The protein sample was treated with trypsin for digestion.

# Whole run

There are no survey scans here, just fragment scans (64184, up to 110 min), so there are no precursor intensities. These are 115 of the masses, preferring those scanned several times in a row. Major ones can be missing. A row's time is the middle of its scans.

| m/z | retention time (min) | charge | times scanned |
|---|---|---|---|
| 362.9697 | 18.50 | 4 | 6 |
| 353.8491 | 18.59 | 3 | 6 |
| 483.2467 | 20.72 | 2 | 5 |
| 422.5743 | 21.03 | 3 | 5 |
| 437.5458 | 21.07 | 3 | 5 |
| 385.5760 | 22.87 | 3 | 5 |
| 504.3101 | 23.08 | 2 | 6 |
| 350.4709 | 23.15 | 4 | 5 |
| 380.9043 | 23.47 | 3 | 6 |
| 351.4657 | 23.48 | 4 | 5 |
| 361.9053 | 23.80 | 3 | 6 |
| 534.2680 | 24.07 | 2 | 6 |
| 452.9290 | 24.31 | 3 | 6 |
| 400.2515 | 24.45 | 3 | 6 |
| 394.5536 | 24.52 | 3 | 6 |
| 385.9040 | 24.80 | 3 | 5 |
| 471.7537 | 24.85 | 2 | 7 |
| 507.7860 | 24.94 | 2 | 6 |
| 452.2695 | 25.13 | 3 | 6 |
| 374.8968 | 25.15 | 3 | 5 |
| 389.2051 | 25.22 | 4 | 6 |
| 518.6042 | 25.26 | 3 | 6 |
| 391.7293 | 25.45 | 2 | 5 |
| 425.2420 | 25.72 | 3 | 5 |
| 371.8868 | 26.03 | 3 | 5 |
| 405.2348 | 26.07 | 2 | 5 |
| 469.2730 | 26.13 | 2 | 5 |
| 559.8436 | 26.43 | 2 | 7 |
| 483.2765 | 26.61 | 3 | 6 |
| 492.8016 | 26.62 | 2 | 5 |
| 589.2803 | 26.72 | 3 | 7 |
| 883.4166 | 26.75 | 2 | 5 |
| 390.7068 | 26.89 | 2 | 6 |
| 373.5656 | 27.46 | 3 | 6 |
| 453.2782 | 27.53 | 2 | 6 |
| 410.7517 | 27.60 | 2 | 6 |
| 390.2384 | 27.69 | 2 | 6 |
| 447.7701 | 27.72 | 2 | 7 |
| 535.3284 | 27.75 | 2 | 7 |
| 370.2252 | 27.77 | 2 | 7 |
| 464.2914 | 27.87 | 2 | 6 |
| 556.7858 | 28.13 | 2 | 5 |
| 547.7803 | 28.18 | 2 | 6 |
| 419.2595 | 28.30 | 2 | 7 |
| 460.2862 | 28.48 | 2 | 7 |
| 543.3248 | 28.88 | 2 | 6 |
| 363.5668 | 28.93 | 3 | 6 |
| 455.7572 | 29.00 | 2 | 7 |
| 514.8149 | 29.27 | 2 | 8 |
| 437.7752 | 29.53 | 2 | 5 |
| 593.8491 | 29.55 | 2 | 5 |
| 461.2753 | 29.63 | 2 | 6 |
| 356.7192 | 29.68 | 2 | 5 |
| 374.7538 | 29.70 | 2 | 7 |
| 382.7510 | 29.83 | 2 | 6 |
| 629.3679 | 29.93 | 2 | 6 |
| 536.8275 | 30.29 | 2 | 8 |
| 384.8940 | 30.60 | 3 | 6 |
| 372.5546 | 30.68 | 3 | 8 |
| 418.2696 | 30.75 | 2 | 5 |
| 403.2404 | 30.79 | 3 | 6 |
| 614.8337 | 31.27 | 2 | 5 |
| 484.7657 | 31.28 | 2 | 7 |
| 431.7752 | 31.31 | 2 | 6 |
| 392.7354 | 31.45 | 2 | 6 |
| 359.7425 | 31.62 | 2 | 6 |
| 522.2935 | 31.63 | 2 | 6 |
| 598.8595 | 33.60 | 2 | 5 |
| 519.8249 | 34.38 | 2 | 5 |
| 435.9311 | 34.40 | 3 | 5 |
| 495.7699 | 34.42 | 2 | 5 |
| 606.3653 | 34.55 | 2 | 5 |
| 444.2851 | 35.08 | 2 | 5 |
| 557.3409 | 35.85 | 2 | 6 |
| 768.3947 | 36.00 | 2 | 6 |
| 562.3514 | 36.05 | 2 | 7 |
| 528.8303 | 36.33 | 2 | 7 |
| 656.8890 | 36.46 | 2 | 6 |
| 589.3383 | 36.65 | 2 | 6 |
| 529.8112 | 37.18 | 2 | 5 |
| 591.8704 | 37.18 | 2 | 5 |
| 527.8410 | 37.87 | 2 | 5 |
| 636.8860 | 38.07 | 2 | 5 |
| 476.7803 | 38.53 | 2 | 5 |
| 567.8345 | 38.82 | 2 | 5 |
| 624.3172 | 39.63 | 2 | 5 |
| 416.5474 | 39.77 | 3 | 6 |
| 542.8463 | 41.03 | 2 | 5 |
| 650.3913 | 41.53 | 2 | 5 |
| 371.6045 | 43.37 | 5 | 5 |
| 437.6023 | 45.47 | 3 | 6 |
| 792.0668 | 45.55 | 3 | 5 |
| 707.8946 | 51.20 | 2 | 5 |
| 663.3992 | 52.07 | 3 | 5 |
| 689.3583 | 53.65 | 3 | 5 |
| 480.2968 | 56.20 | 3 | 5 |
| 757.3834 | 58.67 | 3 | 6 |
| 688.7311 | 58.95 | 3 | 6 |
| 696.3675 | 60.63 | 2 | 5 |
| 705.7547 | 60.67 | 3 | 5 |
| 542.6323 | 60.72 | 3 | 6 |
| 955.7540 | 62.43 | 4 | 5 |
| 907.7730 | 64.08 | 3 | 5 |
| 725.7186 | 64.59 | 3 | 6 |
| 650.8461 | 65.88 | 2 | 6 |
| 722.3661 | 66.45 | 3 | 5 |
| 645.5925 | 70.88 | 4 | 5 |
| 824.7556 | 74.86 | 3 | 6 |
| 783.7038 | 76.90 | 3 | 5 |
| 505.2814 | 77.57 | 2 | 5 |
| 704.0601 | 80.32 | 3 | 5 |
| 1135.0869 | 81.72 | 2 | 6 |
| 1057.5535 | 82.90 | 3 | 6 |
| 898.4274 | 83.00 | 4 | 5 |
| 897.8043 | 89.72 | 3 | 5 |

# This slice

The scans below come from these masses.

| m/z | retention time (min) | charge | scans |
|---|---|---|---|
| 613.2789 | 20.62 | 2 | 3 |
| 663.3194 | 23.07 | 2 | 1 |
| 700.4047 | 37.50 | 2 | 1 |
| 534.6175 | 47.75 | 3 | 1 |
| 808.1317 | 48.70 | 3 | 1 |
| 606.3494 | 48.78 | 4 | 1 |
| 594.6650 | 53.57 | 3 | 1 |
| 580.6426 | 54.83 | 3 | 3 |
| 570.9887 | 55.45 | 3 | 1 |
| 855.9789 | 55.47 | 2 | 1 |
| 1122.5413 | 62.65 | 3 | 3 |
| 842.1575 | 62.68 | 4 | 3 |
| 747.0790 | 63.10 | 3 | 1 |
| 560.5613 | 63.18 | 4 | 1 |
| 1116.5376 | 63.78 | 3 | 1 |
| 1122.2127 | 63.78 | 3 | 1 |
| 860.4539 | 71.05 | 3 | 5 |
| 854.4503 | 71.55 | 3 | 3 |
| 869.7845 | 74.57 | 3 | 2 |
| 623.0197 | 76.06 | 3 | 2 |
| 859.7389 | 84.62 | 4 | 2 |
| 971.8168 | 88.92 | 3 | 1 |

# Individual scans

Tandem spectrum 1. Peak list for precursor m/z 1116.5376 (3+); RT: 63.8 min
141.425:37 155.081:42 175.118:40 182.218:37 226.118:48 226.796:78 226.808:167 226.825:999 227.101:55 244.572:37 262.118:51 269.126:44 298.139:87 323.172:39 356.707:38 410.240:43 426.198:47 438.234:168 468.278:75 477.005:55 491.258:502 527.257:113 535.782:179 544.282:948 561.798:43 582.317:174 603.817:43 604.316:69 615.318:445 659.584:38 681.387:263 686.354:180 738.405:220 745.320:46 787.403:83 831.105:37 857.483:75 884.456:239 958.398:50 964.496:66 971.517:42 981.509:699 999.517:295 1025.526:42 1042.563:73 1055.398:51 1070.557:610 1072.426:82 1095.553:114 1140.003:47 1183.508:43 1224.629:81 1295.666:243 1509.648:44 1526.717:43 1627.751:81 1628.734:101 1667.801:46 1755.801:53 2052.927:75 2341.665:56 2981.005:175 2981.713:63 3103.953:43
Best hit: [TMTpro]-YNVGFNAPGAPEAGATN[Ammonia-loss]GYNNPPTAAPGNTR
Est. probability: 35%
Next best: [TMTpro]-YNVGFNAPGAPEAGATNGYN[Ammonia-loss]NPPTAAPGNTR, 35%; something unlisted, 30%
Explained peaks for the leading candidate: [(155.081, "internal PG"), (175.118, "y1"), (226.118, "internal APG"), (227.101, "internal PE"), (262.118, "internal FN"), (269.126, "internal PGN"), (298.139, "internal APE"), (323.172, "internal PGAP"), (426.198, "internal PEAGA"), (438.234, "internal PPTAA"), (468.278, "b1"), (491.258, "y10 2+"), (527.257, "y5-NH3"), (544.282, "y5"), (582.317, "b2"), (615.318, "y6"), (681.387, "b3"), (686.354, "y7"), (738.405, "b4"), (787.403, "y8"), (884.456, "y9"), (971.517, "a6"), (981.509, "y10"), (999.517, "b6"), (1042.563, "a7"), (1070.557, "b7"), (1095.553, "y11"), (1224.629, "b9"), (1295.666, "b10"), (1627.751, "y16"), (1755.801, "y18"), (2052.927, "y21")]

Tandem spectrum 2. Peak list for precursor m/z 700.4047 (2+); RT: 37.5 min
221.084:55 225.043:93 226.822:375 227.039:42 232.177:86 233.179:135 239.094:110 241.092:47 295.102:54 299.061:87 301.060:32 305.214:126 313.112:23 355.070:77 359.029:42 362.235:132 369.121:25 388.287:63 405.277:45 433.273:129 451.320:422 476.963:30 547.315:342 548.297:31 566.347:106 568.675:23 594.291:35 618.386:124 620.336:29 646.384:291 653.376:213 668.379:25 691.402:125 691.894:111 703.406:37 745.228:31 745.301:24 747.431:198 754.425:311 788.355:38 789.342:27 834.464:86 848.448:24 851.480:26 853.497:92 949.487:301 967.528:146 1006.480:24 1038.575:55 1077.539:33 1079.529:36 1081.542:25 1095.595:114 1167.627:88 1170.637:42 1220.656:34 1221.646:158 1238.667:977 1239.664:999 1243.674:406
Best hit: [TMTpro]-GANVTSDK[TMTpro]
Est. probability: 99%
Explained peaks: [(305.214, "intact tag"), (362.235, "b1"), (405.277, "a2"), (433.273, "b2"), (451.320, "y1"), (547.315, "b3"), (566.347, "y2"), (618.386, "a4"), (646.384, "b4"), (653.376, "y3"), (691.402, "p-H2O 2+"), (691.894, "p-NH3 2+"), (747.431, "b5"), (754.425, "y4"), (834.464, "b6"), (853.497, "y5"), (949.487, "b7"), (967.528, "y6"), (1038.575, "y7")]

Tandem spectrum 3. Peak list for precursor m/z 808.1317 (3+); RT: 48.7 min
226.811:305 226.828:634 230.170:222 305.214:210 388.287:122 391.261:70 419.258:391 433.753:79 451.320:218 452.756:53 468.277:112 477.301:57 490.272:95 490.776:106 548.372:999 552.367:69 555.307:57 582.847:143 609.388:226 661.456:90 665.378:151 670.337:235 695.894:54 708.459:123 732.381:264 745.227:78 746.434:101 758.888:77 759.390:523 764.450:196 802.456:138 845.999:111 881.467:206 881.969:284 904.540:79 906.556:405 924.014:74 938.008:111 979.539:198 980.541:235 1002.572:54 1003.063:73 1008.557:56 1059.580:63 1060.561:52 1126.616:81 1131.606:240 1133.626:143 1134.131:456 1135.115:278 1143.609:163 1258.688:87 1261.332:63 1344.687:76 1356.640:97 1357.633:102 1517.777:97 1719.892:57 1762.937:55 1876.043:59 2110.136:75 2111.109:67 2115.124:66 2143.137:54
Best hit: [TMTpro]-NPTDK[TMTpro]PEQENIPK[TMTpro]
Est. probability: 99%
Explained peaks: [(305.214, "intact tag"), (391.261, "a1"), (419.258, "b1"), (451.320, "y1"), (548.372, "y2"), (582.847, "b5 2+"), (661.456, "y3"), (695.894, "b7 2+"), (732.381, "b4"), (746.434, "internal PTDK[TMTpro]"), (802.456, "p-NH3 3+"), (845.999, "y9 2+"), (881.467, "b10 2+"), (881.969, "b10 2+ isotope"), (904.540, "y5"), (938.008, "b11 2+"), (1002.572, "y12 2+"), (1258.688, "y8")]

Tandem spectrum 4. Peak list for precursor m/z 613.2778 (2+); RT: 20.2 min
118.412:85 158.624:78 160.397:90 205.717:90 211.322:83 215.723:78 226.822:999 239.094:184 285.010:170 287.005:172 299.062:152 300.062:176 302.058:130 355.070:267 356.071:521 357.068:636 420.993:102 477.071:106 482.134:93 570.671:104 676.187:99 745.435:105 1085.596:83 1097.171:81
Best hit: none found

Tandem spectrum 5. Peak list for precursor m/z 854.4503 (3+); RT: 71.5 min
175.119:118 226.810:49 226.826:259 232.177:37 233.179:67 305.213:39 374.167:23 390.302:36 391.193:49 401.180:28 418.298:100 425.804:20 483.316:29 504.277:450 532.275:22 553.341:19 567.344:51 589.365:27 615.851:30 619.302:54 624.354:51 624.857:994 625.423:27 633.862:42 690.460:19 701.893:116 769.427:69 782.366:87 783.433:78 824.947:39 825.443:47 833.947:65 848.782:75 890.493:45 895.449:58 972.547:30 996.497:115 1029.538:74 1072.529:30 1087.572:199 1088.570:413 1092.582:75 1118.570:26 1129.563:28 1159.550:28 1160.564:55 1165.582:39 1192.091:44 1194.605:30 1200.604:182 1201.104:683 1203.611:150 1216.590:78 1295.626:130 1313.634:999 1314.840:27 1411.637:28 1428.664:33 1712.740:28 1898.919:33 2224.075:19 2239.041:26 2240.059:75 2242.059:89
Best hit: [TMTpro]-LK[TMTpro]DGE[Dehydrated]DPGYTLYDLSER
Est. probability: 75%
Next best: [TMTpro]-LK[TMTpro]D[Dehydrated]GEDPGYTLYDLSER, 10%
Explained peaks for the leading candidate: [(175.119, "y1"), (305.213, "intact tag"), (374.167, "y3-NH3"), (390.302, "a1"), (391.193, "y3"), (418.298, "b1"), (425.804, "b2 2+"), (483.316, "b3 2+"), (504.277, "y4"), (532.275, "internal PGYTL"), (567.344, "b5 2+"), (615.851, "b6-H2O 2+"), (619.302, "y5"), (624.857, "b6 2+"), (701.893, "b8 2+"), (782.366, "y6"), (783.433, "b9 2+"), (824.947, "b10-H2O 2+"), (825.443, "b10-NH3 2+"), (833.947, "b10 2+"), (848.782, "p-NH3 3+"), (890.493, "b11 2+"), (895.449, "y7"), (996.497, "y8"), (1029.538, "b13 2+"), (1072.529, "y16 2+"), (1159.550, "y9"), (1216.590, "y10"), (1295.626, "y11-H2O"), (1313.634, "y11"), (1411.637, "y12-NH3"), (1428.664, "y12")]

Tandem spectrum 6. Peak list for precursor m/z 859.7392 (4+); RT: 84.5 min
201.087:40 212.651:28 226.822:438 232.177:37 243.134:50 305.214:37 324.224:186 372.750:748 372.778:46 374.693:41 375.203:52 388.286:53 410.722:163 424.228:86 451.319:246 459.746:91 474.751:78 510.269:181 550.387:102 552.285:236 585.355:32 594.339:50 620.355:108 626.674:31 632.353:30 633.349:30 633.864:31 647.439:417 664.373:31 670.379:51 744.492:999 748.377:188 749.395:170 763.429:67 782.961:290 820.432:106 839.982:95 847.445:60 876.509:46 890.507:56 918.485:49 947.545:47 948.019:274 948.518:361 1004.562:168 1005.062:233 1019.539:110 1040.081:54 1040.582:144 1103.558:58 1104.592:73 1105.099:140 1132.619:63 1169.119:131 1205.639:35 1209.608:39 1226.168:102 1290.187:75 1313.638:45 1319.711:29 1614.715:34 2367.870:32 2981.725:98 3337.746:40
Best hit: [TMTpro]-SLDEAQAIK[TMTpro]NTDIAEELELPPVK[TMTpro]
Est. probability: 99%
Explained peaks: [(201.087, "internal EA"), (243.134, "internal EL"), (305.214, "intact tag"), (324.224, "y3 2+"), (372.750, "y4 2+"), (451.319, "y1"), (550.387, "y2"), (620.355, "b3"), (647.439, "y3"), (744.492, "y4"), (749.395, "b4"), (763.429, "internal K[TMTpro]NTD"), (782.961, "b9 2+"), (820.432, "b5"), (839.982, "b10 2+"), (890.507, "b11 2+"), (948.019, "b12 2+"), (948.518, "b12 2+ isotope"), (1004.562, "b13 2+"), (1005.062, "b13 2+ isotope"), (1019.539, "b7"), (1040.081, "b14 2+"), (1104.592, "b15 2+"), (1105.099, "b15 2+ isotope"), (1132.619, "b8"), (1169.119, "b16 2+"), (1290.187, "b18 2+")]

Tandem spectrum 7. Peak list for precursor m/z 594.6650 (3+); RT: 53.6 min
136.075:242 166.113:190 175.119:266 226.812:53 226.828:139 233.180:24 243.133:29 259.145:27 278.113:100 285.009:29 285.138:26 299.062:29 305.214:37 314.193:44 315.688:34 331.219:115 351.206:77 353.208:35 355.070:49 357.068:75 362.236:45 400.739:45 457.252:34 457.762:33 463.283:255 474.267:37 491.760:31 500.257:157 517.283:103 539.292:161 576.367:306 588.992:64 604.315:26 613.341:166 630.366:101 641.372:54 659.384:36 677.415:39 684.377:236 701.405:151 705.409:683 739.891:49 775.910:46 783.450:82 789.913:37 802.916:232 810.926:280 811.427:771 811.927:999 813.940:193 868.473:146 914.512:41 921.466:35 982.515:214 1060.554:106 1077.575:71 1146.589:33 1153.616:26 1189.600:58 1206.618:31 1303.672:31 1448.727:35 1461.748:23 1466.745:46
Best hit: [TMTpro]-GTIEYNVALGERR
Est. probability: 99%
Explained peaks: [(136.075, "imm Y"), (166.113, "y2 2+"), (175.119, "y1"), (243.133, "internal IE"), (259.145, "y4 2+"), (278.113, "internal YN"), (305.214, "intact tag"), (314.193, "y2-NH3"), (315.688, "y5 2+"), (331.219, "y2"), (351.206, "y6 2+"), (362.236, "b1"), (400.739, "y7 2+"), (457.762, "y8 2+"), (463.283, "b2"), (500.257, "y4-NH3"), (517.283, "y4"), (539.292, "y9 2+"), (576.367, "b3"), (588.992, "p-NH3 3+"), (613.341, "y5-NH3"), (630.366, "y5"), (677.415, "a4"), (684.377, "y6-NH3"), (701.405, "y6"), (705.409, "b4"), (783.450, "y7-NH3"), (868.473, "b5"), (914.512, "y8"), (982.515, "b6"), (1060.554, "y9-NH3"), (1077.575, "y9"), (1189.600, "y10-NH3"), (1206.618, "y10")]

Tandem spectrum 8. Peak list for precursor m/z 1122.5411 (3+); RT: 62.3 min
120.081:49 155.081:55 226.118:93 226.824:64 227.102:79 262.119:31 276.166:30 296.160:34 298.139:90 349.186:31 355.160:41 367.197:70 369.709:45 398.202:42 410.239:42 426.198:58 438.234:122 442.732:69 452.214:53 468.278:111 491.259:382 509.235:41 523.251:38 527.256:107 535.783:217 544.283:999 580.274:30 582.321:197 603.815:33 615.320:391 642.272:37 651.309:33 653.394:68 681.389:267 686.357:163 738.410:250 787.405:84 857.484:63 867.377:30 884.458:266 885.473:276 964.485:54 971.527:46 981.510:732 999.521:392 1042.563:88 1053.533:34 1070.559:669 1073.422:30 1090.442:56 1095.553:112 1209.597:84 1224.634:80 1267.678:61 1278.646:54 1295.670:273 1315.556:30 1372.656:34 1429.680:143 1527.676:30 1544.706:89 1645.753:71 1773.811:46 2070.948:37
Best hit: [TMTpro]-YNVGFNAPGAPEAGATN[Deamidated]GYNNPPTAAPGNTR
Est. probability: 99%
Explained peaks: [(120.081, "imm F"), (155.081, "internal PG"), (226.118, "internal APG"), (227.102, "internal PE"), (262.119, "internal FN"), (276.166, "y2"), (296.160, "internal PPT"), (298.139, "internal APE"), (355.160, "internal GAPE"), (367.197, "internal PPTA"), (426.198, "internal PEAGA"), (438.234, "internal PPTAA"), (442.732, "y9 2+"), (452.214, "internal PGAPE"), (468.278, "b1"), (491.259, "y10 2+"), (523.251, "internal PGAPEA"), (527.256, "y5-NH3"), (544.283, "y5"), (582.321, "b2"), (615.320, "y6"), (653.394, "a3"), (681.389, "b3"), (686.357, "y7"), (738.410, "b4"), (787.405, "y8"), (857.484, "a5"), (884.458, "y9"), (885.473, "b5"), (964.485, "y10-NH3"), (971.527, "a6"), (981.510, "y10"), (999.521, "b6"), (1042.563, "a7"), (1053.533, "b7-NH3"), (1070.559, "b7"), (1095.553, "y11"), (1209.597, "y12"), (1224.634, "b9"), (1267.678, "a10"), (1278.646, "b10-NH3"), (1295.670, "b10"), (1372.656, "y13"), (1429.680, "y14"), (1527.676, "y15-NH3"), (1544.706, "y15"), (1645.753, "y16"), (1773.811, "y18"), (2070.948, "y21")]

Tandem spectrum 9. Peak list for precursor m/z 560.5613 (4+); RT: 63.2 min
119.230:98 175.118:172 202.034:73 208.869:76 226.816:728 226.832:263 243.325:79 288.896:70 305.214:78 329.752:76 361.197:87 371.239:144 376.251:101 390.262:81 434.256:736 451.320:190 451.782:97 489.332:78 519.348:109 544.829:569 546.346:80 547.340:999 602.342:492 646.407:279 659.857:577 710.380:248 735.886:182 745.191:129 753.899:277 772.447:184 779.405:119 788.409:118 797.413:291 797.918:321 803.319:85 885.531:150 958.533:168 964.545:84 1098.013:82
Best hit: [TMTpro]-EIVSSTDDSVIVYRPVR
Est. probability: 99%
Explained peaks: [(175.118, "y1"), (305.214, "intact tag"), (371.239, "y3"), (434.256, "b1"), (451.782, "y7 2+"), (519.348, "a2"), (544.829, "y9 2+"), (547.340, "b2"), (602.342, "y10 2+"), (646.407, "b3"), (659.857, "y11 2+"), (710.380, "y12 2+"), (753.899, "y13 2+"), (772.447, "y6-NH3"), (788.409, "y14-H2O 2+"), (797.413, "y14 2+"), (797.918, "y14 2+ isotope"), (885.531, "y7-NH3")]

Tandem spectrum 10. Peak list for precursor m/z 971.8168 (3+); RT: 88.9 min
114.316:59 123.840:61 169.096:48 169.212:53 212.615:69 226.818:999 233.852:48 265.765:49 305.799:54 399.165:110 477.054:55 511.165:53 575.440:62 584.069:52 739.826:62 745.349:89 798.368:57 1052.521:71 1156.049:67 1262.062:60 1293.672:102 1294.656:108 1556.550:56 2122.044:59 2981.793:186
Best hit: not identified

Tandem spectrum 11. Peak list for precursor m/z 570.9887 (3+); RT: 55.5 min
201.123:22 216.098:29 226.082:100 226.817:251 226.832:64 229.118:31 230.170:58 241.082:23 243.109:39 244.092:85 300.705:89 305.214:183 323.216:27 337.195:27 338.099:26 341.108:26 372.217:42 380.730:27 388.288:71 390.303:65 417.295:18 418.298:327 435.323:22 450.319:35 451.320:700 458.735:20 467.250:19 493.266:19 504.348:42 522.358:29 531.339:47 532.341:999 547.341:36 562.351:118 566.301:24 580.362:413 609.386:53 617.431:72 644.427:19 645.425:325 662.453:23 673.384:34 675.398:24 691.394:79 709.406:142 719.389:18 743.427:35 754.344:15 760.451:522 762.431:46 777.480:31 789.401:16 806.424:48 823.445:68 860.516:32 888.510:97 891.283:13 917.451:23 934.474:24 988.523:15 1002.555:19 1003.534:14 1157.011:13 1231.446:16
Best hit: [TMTpro]-LNLDQNEEK[TMTpro]
Est. probability: 99%
Explained peaks: [(201.123, "internal LD-CO"), (216.098, "internal DQ-CO"), (229.118, "internal LD"), (243.109, "internal QN"), (244.092, "internal DQ"), (305.214, "intact tag"), (390.303, "a1"), (418.298, "b1"), (451.320, "y1"), (467.250, "y5-H2O 2+"), (504.348, "a2"), (532.341, "b2"), (562.351, "y2-H2O"), (580.362, "y2"), (617.431, "a3"), (645.425, "b3"), (691.394, "y3-H2O"), (709.406, "y3"), (743.427, "b4-NH3"), (760.451, "b4"), (806.424, "y4-NH3"), (823.445, "y4"), (860.516, "a5"), (888.510, "b5"), (934.474, "y5-NH3"), (1002.555, "b6")]

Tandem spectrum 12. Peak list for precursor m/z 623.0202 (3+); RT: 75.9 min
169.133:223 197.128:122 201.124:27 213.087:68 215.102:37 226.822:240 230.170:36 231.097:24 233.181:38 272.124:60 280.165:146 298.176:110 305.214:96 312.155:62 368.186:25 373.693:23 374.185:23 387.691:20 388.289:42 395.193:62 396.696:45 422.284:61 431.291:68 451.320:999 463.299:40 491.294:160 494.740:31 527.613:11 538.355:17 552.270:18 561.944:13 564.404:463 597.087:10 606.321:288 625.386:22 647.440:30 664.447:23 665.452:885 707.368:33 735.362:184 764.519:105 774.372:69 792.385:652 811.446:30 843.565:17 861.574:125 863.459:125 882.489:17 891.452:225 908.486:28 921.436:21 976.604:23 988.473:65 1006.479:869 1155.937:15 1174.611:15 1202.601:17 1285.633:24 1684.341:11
Best hit: [TMTpro]-WDEGVDPVTLK[TMTpro]
Est. probability: 99%
Explained peaks: [(169.133, "internal PV-CO"), (197.128, "internal PV"), (201.124, "internal VT"), (213.087, "internal DP"), (215.102, "internal VD"), (272.124, "internal GVD"), (280.165, "internal PVT-H2O"), (298.176, "internal PVT"), (305.214, "intact tag"), (312.155, "internal VDP"), (422.284, "y5-H2O 2+"), (431.291, "y5 2+"), (451.320, "y1"), (463.299, "a1"), (491.294, "b1"), (564.404, "y2"), (606.321, "b2"), (647.440, "y3-H2O"), (665.452, "y3"), (707.368, "a3"), (735.362, "b3"), (764.519, "y4"), (774.372, "b4-H2O"), (792.385, "b4"), (843.565, "y5-H2O"), (861.574, "y5"), (863.459, "a5"), (891.452, "b5"), (976.604, "y6"), (988.473, "b6-H2O"), (1006.479, "b6"), (1174.611, "a8"), (1202.601, "b8"), (1285.633, "b9-H2O")]

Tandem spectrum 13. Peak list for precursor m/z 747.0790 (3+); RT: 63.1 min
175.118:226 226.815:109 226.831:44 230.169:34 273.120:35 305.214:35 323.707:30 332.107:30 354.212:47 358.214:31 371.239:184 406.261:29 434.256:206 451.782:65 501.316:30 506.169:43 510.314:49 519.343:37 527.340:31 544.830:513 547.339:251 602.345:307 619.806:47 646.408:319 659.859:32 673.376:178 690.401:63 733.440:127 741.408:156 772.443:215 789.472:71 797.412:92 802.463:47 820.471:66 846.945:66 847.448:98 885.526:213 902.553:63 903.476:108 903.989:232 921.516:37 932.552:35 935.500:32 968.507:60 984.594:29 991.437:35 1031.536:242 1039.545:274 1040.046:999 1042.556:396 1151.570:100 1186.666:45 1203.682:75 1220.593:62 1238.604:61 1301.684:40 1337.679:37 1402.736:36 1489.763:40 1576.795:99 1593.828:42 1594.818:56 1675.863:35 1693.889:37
Same neutral mass as scan 9, at another charge and at about the same time. The peaks in common include that scan's b3, y1, y3, y7 2+, y9 2+, y10 2+, y11 2+ and y14 2+.
Best hit: [TMTpro]-EIVSSTDDSVIVYRPVR
Est. probability: 99%
Explained peaks: [(175.118, "y1"), (305.214, "intact tag"), (332.107, "internal TDD"), (354.212, "y3-NH3"), (371.239, "y3"), (406.261, "a1"), (434.256, "b1"), (451.782, "y7 2+"), (501.316, "y8 2+"), (510.314, "y4-NH3"), (519.343, "a2"), (527.340, "y4"), (544.830, "y9 2+"), (547.339, "b2"), (602.345, "y10 2+"), (646.408, "b3"), (659.859, "y11 2+"), (673.376, "y5-NH3"), (690.401, "y5"), (733.440, "b4"), (741.408, "p-NH3 3+"), (772.443, "y6-NH3"), (789.472, "y6"), (797.412, "y14 2+"), (802.463, "b5-H2O"), (820.471, "b5"), (846.945, "y15 2+"), (847.448, "y15 2+ isotope"), (885.526, "y7-NH3"), (902.553, "y7"), (921.516, "b6"), (984.594, "y8-NH3"), (1151.570, "b8"), (1203.682, "y10"), (1220.593, "b9-H2O"), (1238.604, "b9"), (1301.684, "y11-NH3"), (1337.679, "b10"), (1402.736, "y12-NH3"), (1489.763, "y13-NH3"), (1576.795, "y14-NH3"), (1593.828, "y14"), (1594.818, "y14 isotope"), (1675.863, "y15-NH3")]

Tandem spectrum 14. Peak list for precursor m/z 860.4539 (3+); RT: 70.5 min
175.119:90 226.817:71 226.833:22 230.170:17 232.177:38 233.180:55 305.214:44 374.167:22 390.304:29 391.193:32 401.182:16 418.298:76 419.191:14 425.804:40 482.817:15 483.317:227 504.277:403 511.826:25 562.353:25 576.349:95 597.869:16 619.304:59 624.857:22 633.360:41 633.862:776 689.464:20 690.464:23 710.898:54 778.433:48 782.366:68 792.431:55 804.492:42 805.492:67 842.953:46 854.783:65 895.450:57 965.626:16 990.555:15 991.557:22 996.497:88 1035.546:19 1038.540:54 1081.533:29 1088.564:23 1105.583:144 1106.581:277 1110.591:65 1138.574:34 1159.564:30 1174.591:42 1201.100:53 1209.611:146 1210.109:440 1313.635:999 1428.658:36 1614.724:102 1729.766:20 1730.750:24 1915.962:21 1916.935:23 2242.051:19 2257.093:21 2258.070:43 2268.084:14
Best hit: [TMTpro]-LK[TMTpro]DGEDPGYTLYDLSER
Est. probability: 99%
Explained peaks: [(175.119, "y1"), (305.214, "intact tag"), (374.167, "y3-NH3"), (390.304, "a1"), (391.193, "y3"), (418.298, "b1"), (419.191, "internal PGYT"), (425.804, "b2 2+"), (483.317, "b3 2+"), (504.277, "y4"), (511.826, "b4 2+"), (576.349, "b5 2+"), (619.304, "y5"), (624.857, "b6-H2O 2+"), (633.862, "b6 2+"), (710.898, "b8 2+"), (782.366, "y6"), (792.431, "b9 2+"), (842.953, "b10 2+"), (854.783, "p-NH3 3+"), (895.450, "y7"), (965.626, "b3"), (996.497, "y8"), (1038.540, "b13 2+"), (1081.533, "y16 2+"), (1159.564, "y9"), (1313.635, "y11"), (1428.658, "y12"), (1614.724, "y14"), (1729.766, "y15")]

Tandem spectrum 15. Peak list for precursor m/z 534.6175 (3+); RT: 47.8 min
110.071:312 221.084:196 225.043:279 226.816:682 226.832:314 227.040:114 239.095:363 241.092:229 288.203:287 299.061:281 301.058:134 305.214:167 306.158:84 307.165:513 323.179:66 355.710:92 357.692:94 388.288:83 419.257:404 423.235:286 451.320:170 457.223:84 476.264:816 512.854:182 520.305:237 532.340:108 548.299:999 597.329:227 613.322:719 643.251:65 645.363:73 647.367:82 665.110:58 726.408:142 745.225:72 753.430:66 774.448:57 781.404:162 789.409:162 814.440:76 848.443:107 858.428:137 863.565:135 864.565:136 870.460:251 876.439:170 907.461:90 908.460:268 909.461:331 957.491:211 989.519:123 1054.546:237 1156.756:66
Best hit: [TMTpro]-NEPSGSLHGLMR
Est. probability: 99%
Explained peaks: [(110.071, "imm H"), (305.214, "intact tag"), (306.158, "y2"), (307.165, "y5 2+"), (419.257, "b1"), (476.264, "y4"), (520.305, "a2"), (548.299, "b2"), (613.322, "y5"), (726.408, "y6"), (789.409, "b5"), (848.443, "a6"), (858.428, "b6-H2O"), (870.460, "y8"), (876.439, "b6"), (957.491, "y9"), (989.519, "b7"), (1054.546, "y10")]

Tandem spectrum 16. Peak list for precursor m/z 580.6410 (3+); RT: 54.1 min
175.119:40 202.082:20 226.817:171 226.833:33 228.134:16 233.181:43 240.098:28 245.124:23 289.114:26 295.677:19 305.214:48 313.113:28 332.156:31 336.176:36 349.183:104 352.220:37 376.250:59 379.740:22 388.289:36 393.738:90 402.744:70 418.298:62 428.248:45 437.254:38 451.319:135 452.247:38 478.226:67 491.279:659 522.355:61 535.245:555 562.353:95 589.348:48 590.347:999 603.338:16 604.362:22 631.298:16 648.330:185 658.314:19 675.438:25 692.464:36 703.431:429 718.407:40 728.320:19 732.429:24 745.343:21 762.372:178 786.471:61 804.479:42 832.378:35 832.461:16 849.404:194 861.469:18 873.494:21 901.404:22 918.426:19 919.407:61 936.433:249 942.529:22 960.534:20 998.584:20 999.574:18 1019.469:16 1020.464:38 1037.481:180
Best hit: [TMTpro]-ADVLTSSNLGESSR
Est. probability: 99%
Explained peaks: [(175.119, "y1"), (202.082, "internal SN"), (228.134, "internal NL"), (245.124, "y2-NH3"), (289.114, "internal SSN"), (305.214, "intact tag"), (332.156, "y3-NH3"), (349.183, "y3"), (376.250, "b1"), (478.226, "y4"), (491.279, "b2"), (535.245, "y5"), (562.353, "a3"), (590.347, "b3"), (631.298, "y6-NH3"), (648.330, "y6"), (675.438, "a4"), (703.431, "b4"), (745.343, "y7-NH3"), (762.372, "y7"), (786.471, "b5-H2O"), (804.479, "b5"), (832.378, "y8-NH3"), (849.404, "y8"), (873.494, "b6-H2O"), (918.426, "y9-H2O"), (919.407, "y9-NH3"), (936.433, "y9"), (960.534, "b7-H2O"), (1019.469, "y10-H2O"), (1020.464, "y10-NH3"), (1037.481, "y10")]

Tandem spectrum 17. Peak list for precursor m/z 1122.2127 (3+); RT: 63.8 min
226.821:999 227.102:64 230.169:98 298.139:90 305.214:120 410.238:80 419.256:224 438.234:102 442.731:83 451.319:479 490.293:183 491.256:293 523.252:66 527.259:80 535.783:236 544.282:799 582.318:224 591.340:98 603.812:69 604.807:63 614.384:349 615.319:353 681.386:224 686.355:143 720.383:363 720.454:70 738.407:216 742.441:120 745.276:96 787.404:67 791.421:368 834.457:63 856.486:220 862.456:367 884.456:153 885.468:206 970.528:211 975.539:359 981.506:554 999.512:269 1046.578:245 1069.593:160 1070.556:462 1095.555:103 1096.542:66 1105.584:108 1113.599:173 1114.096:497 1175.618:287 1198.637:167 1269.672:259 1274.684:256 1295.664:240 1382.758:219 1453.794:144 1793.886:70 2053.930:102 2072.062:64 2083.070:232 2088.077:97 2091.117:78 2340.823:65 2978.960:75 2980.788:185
Compared with scan 8, this peptide measures about 0.99 Da lighter. Shared peaks include that scan's y6, y7, y8, y9, y9 2+, y10, y10 2+ and y11.
Best hit: [TMTpro]-YNVGFNAPGAPEAGATNGYNNPPTAAPGNTR
Est. probability: 90%
Explained peaks: [(298.139, "internal APE"), (305.214, "intact tag"), (438.234, "internal PPTAA"), (442.731, "y9 2+"), (491.256, "y10 2+"), (523.252, "internal PGAPEA"), (527.259, "y5-NH3"), (544.282, "y5"), (582.318, "b2"), (615.319, "y6"), (681.386, "b3"), (686.355, "y7"), (738.407, "b4"), (787.404, "y8"), (884.456, "y9"), (885.468, "b5"), (981.506, "y10"), (999.512, "b6"), (1070.556, "b7"), (1095.555, "y11"), (1295.664, "b10")]
Likely also present: [TMTpro]-NATEAALAEVNNQYK[TMTpro] [z=2] - y1 451.319, b2 490.293, b3 591.340, y2 614.384, b4 720.383, y3 742.441, b5 791.421, y4 856.486, b6 862.456, y5 970.528, b7 975.539, b8 1046.578, y6 1069.593, b9 1175.618, y7 1198.637, y8 1269.672, b10 1274.684, y9 1382.758, y10 1453.794, b14 1793.886

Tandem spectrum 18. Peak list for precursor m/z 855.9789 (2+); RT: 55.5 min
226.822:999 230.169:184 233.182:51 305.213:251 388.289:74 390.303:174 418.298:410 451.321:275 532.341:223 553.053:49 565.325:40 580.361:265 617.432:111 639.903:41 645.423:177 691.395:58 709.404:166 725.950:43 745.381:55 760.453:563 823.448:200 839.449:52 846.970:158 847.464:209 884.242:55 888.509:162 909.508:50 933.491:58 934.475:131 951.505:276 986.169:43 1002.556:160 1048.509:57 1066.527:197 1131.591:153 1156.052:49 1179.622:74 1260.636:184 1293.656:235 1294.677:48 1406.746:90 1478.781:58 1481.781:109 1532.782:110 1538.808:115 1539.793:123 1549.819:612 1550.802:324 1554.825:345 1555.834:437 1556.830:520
Same neutral mass as scan 11, in a different charge state and at about the same time. Recurring here: scan 11's b3, b4, b5, b6, y1, y2, y3 and y4.
Best hit: [TMTpro]-LNLDQNEEK[TMTpro]
Est. probability: 99%
Explained peaks: [(305.213, "intact tag"), (390.303, "a1"), (418.298, "b1"), (451.321, "y1"), (532.341, "b2"), (580.361, "y2"), (617.432, "a3"), (645.423, "b3"), (691.395, "y3-H2O"), (709.404, "y3"), (760.453, "b4"), (823.448, "y4"), (846.970, "p-H2O 2+"), (847.464, "p-NH3 2+"), (888.509, "b5"), (933.491, "y5-H2O"), (934.475, "y5-NH3"), (951.505, "y5"), (1002.556, "b6"), (1066.527, "y6"), (1131.591, "b7"), (1179.622, "y7"), (1260.636, "b8"), (1293.656, "y8")]

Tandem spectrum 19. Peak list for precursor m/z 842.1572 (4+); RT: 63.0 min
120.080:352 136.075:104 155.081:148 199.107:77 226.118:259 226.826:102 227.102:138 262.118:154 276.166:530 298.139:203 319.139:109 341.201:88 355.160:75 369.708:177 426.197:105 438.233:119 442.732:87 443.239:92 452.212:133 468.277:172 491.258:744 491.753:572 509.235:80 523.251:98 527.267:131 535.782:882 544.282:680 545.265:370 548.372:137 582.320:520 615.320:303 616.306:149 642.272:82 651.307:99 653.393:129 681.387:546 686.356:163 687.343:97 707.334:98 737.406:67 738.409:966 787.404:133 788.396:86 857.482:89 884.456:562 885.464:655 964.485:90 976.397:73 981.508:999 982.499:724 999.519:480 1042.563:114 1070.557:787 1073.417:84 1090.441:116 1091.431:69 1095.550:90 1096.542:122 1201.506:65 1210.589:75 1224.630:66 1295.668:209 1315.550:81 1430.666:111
Same neutral mass as scan 8, in a different charge state. A modification may sit on another residue here, which would move the fragments between the two sites. Shared peaks include scan 8's y5, y6, y7, y8, y9, y9 2+, y10 and y10 2+.
Best hit: [TMTpro]-YNVGFNAPGAPEAGATNGYNN[Deamidated]PPTAAPGNTR
Est. probability: 50%
Next best: [TMTpro]-YNVGFNAPGAPEAGATN[Deamidated]GYNNPPTAAPGNTR, 25%; [TMTpro]-YNVGFNAPGAPEAGATNGYN[Deamidated]NPPTAAPGNTR, 20%
Explained peaks for the leading candidate: [(120.080, "imm F"), (136.075, "imm Y"), (155.081, "internal PG"), (199.107, "internal PT"), (226.118, "internal APG"), (227.102, "internal PE"), (262.118, "internal FN"), (276.166, "y2"), (298.139, "internal APE"), (319.139, "internal GFN"), (355.160, "internal GAPE"), (426.197, "internal PEAGA"), (438.233, "internal PPTAA"), (442.732, "y9 2+"), (452.212, "internal PGAPE"), (468.277, "b1"), (491.258, "y10 2+"), (523.251, "internal PGAPEA"), (544.282, "y5"), (582.320, "b2"), (615.320, "y6"), (653.393, "a3"), (681.387, "b3"), (686.356, "y7"), (738.409, "b4"), (787.404, "y8"), (884.456, "y9"), (964.485, "y10-NH3"), (981.508, "y10"), (982.499, "b6-NH3"), (999.519, "b6"), (1042.563, "a7"), (1070.557, "b7"), (1096.542, "y11"), (1210.589, "y12"), (1224.630, "b9"), (1295.668, "b10"), (1430.666, "y14")]

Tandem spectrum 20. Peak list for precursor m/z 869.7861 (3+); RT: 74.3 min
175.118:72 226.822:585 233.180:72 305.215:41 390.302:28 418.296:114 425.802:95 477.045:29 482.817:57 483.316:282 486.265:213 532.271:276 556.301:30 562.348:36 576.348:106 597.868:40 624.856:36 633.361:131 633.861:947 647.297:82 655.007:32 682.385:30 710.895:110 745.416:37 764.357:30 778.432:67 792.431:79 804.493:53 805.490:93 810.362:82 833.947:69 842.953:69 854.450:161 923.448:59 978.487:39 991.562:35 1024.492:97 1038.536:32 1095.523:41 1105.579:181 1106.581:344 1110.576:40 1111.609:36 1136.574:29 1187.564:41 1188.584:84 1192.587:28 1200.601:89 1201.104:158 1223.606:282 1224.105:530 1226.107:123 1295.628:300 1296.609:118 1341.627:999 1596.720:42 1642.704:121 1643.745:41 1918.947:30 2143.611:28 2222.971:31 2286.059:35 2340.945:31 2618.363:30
Compared with scan 14, the neutral mass is about 28.00 Da heavier. Recurring here: that scan's b3 2+, b5 2+, b6 2+, b8 2+, b9 2+, b10 2+, b13 2+ and y1. Shifted by that mass: scan 14's y4 to 532.271, y5 to 647.297, y6 to 810.362, y7 to 923.448, y8 to 1024.492.
Best hit: [TMTpro]-LK[TMTpro]DGEDPGYTLYDLS[Formyl]ER
Est. probability: 85%
Next best: something unlisted, 15%
Explained peaks: [(175.118, "y1"), (305.215, "intact tag"), (390.302, "a1"), (418.296, "b1"), (425.802, "b2 2+"), (483.316, "b3 2+"), (532.271, "y4"), (576.348, "b5 2+"), (624.856, "b6-H2O 2+"), (633.861, "b6 2+"), (647.297, "y5"), (682.385, "b7 2+"), (710.895, "b8 2+"), (792.431, "b9 2+"), (810.362, "y6"), (833.947, "b10-H2O 2+"), (842.953, "b10 2+"), (923.448, "y7"), (1024.492, "y8"), (1038.536, "b13 2+"), (1095.523, "y16 2+"), (1187.564, "y9"), (1341.627, "y11"), (1642.704, "y14")]

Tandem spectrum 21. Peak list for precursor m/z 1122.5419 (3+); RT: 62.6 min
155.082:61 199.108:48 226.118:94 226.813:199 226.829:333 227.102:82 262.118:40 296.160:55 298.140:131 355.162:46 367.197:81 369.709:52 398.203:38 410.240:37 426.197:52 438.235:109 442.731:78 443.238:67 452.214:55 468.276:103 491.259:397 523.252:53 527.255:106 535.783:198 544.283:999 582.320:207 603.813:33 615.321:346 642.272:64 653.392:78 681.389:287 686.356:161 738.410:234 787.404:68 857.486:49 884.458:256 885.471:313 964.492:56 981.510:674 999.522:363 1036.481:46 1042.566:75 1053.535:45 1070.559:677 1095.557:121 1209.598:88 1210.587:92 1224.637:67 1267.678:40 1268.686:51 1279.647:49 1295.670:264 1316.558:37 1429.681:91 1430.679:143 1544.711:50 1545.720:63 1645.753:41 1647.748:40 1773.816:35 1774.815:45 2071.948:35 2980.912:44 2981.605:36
The same precursor as scan 8 and at about the same time. Shared peaks include that scan's y10, y10 2+, y11, y12, y14, y15, y16 and y18.
Best hit: [TMTpro]-YNVGFNAPGAPEAGATN[Deamidated]GYNNPPTAAPGNTR
Est. probability: 90%
Next best: [TMTpro]-YNVGFNAPGAPEAGATNGYN[Deamidated]NPPTAAPGNTR, 5%
Explained peaks for the leading candidate: [(155.082, "internal PG"), (199.108, "internal PT"), (226.118, "internal APG"), (227.102, "internal PE"), (262.118, "internal FN"), (296.160, "internal PPT"), (298.140, "internal APE"), (355.162, "internal GAPE"), (367.197, "internal PPTA"), (426.197, "internal PEAGA"), (438.235, "internal PPTAA"), (442.731, "y9 2+"), (452.214, "internal PGAPE"), (468.276, "b1"), (491.259, "y10 2+"), (523.252, "internal PGAPEA"), (527.255, "y5-NH3"), (544.283, "y5"), (582.320, "b2"), (615.321, "y6"), (653.392, "a3"), (681.389, "b3"), (686.356, "y7"), (738.410, "b4"), (787.404, "y8"), (857.486, "a5"), (884.458, "y9"), (885.471, "b5"), (964.492, "y10-NH3"), (981.510, "y10"), (999.522, "b6"), (1042.566, "a7"), (1053.535, "b7-NH3"), (1070.559, "b7"), (1095.557, "y11"), (1209.598, "y12"), (1224.637, "b9"), (1267.678, "a10"), (1268.686, "a10 isotope"), (1295.670, "b10"), (1429.681, "y14"), (1430.679, "y14 isotope"), (1544.711, "y15"), (1545.720, "y15 isotope"), (1645.753, "y16"), (1773.816, "y18"), (1774.815, "y18 isotope")]

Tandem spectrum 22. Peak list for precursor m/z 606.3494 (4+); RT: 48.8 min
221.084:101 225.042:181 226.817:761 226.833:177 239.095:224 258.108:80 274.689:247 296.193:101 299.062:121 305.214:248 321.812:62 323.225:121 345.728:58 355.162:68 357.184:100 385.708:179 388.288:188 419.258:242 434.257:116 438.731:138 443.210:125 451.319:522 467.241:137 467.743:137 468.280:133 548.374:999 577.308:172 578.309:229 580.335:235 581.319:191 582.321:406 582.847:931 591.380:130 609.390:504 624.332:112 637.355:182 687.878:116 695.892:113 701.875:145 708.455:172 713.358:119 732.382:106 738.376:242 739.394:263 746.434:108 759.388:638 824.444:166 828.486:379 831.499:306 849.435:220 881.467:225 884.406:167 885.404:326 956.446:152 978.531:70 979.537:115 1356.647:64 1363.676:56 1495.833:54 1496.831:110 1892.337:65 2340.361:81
The same neutral mass as scan 3, at another charge and at about the same time. The peaks in common include scan 3's b1, b4, b5 2+, b7 2+, b10 2+, y1 and y2.
Best hit: [TMTpro]-NPTDK[TMTpro]PEQENIPK[TMTpro]
Est. probability: 99%
Explained peaks: [(274.689, "y2 2+"), (305.214, "intact tag"), (355.162, "internal PEQ"), (419.258, "b1"), (451.319, "y1"), (548.374, "y2"), (581.319, "y7 2+"), (582.847, "b5 2+"), (695.892, "b7 2+"), (732.382, "b4"), (746.434, "internal PTDK[TMTpro]"), (824.444, "b9 2+"), (881.467, "b10 2+")]

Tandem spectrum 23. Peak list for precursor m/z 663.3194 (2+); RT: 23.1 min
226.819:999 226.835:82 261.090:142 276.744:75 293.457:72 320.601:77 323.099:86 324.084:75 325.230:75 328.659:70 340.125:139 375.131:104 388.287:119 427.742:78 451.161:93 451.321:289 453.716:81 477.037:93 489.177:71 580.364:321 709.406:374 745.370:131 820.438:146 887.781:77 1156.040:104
Best hit: MENNQEEK[TMTpro]
Est. probability: 99%
Explained peaks: [(261.090, "b2"), (375.131, "b3"), (451.321, "y1"), (489.177, "b4"), (580.364, "y2"), (709.406, "y3"), (820.438, "y4-NH3")]

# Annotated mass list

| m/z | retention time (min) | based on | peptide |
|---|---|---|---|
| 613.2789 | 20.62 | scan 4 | unassigned |
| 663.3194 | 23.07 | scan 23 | MENNQEEK[TMTpro] |
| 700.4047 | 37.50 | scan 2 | [TMTpro]-GANVTSDK[TMTpro] |
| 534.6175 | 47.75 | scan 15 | [TMTpro]-NEPSGSLHGLMR |
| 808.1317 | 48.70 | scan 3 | [TMTpro]-NPTDK[TMTpro]PEQENIPK[TMTpro] |
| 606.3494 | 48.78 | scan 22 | [TMTpro]-NPTDK[TMTpro]PEQENIPK[TMTpro] |
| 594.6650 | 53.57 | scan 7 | [TMTpro]-GTIEYNVALGERR |
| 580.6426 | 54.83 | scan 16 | [TMTpro]-ADVLTSSNLGESSR |
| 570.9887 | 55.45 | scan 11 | [TMTpro]-LNLDQNEEK[TMTpro] |
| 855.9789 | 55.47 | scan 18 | [TMTpro]-LNLDQNEEK[TMTpro] |
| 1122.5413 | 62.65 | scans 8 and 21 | [TMTpro]-YNVGFNAPGAPEAGATN[Deamidated]GYNNPPTAAPGNTR |
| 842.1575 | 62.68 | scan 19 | [TMTpro]-YNVGFNAPGAPEAGATNGYNN[Deamidated]PPTAAPGNTR (site uncertain) |
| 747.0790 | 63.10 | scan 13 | [TMTpro]-EIVSSTDDSVIVYRPVR |
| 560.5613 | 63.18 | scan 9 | [TMTpro]-EIVSSTDDSVIVYRPVR |
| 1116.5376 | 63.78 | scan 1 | [TMTpro]-YNVGFNAPGAPEAGATN[Ammonia-loss]GYNNPPTAAPGNTR (only a guess) |
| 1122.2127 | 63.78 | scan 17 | [TMTpro]-YNVGFNAPGAPEAGATNGYNNPPTAAPGNTR |
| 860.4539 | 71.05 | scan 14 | [TMTpro]-LK[TMTpro]DGEDPGYTLYDLSER |
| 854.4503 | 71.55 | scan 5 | [TMTpro]-LK[TMTpro]DGE[Dehydrated]DPGYTLYDLSER (site uncertain) |
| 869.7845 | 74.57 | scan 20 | [TMTpro]-LK[TMTpro]DGEDPGYTLYDLS[Formyl]ER |
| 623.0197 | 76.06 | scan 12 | [TMTpro]-WDEGVDPVTLK[TMTpro] |
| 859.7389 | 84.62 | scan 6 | [TMTpro]-SLDEAQAIK[TMTpro]NTDIAEELELPPVK[TMTpro] |
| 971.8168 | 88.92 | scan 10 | unassigned |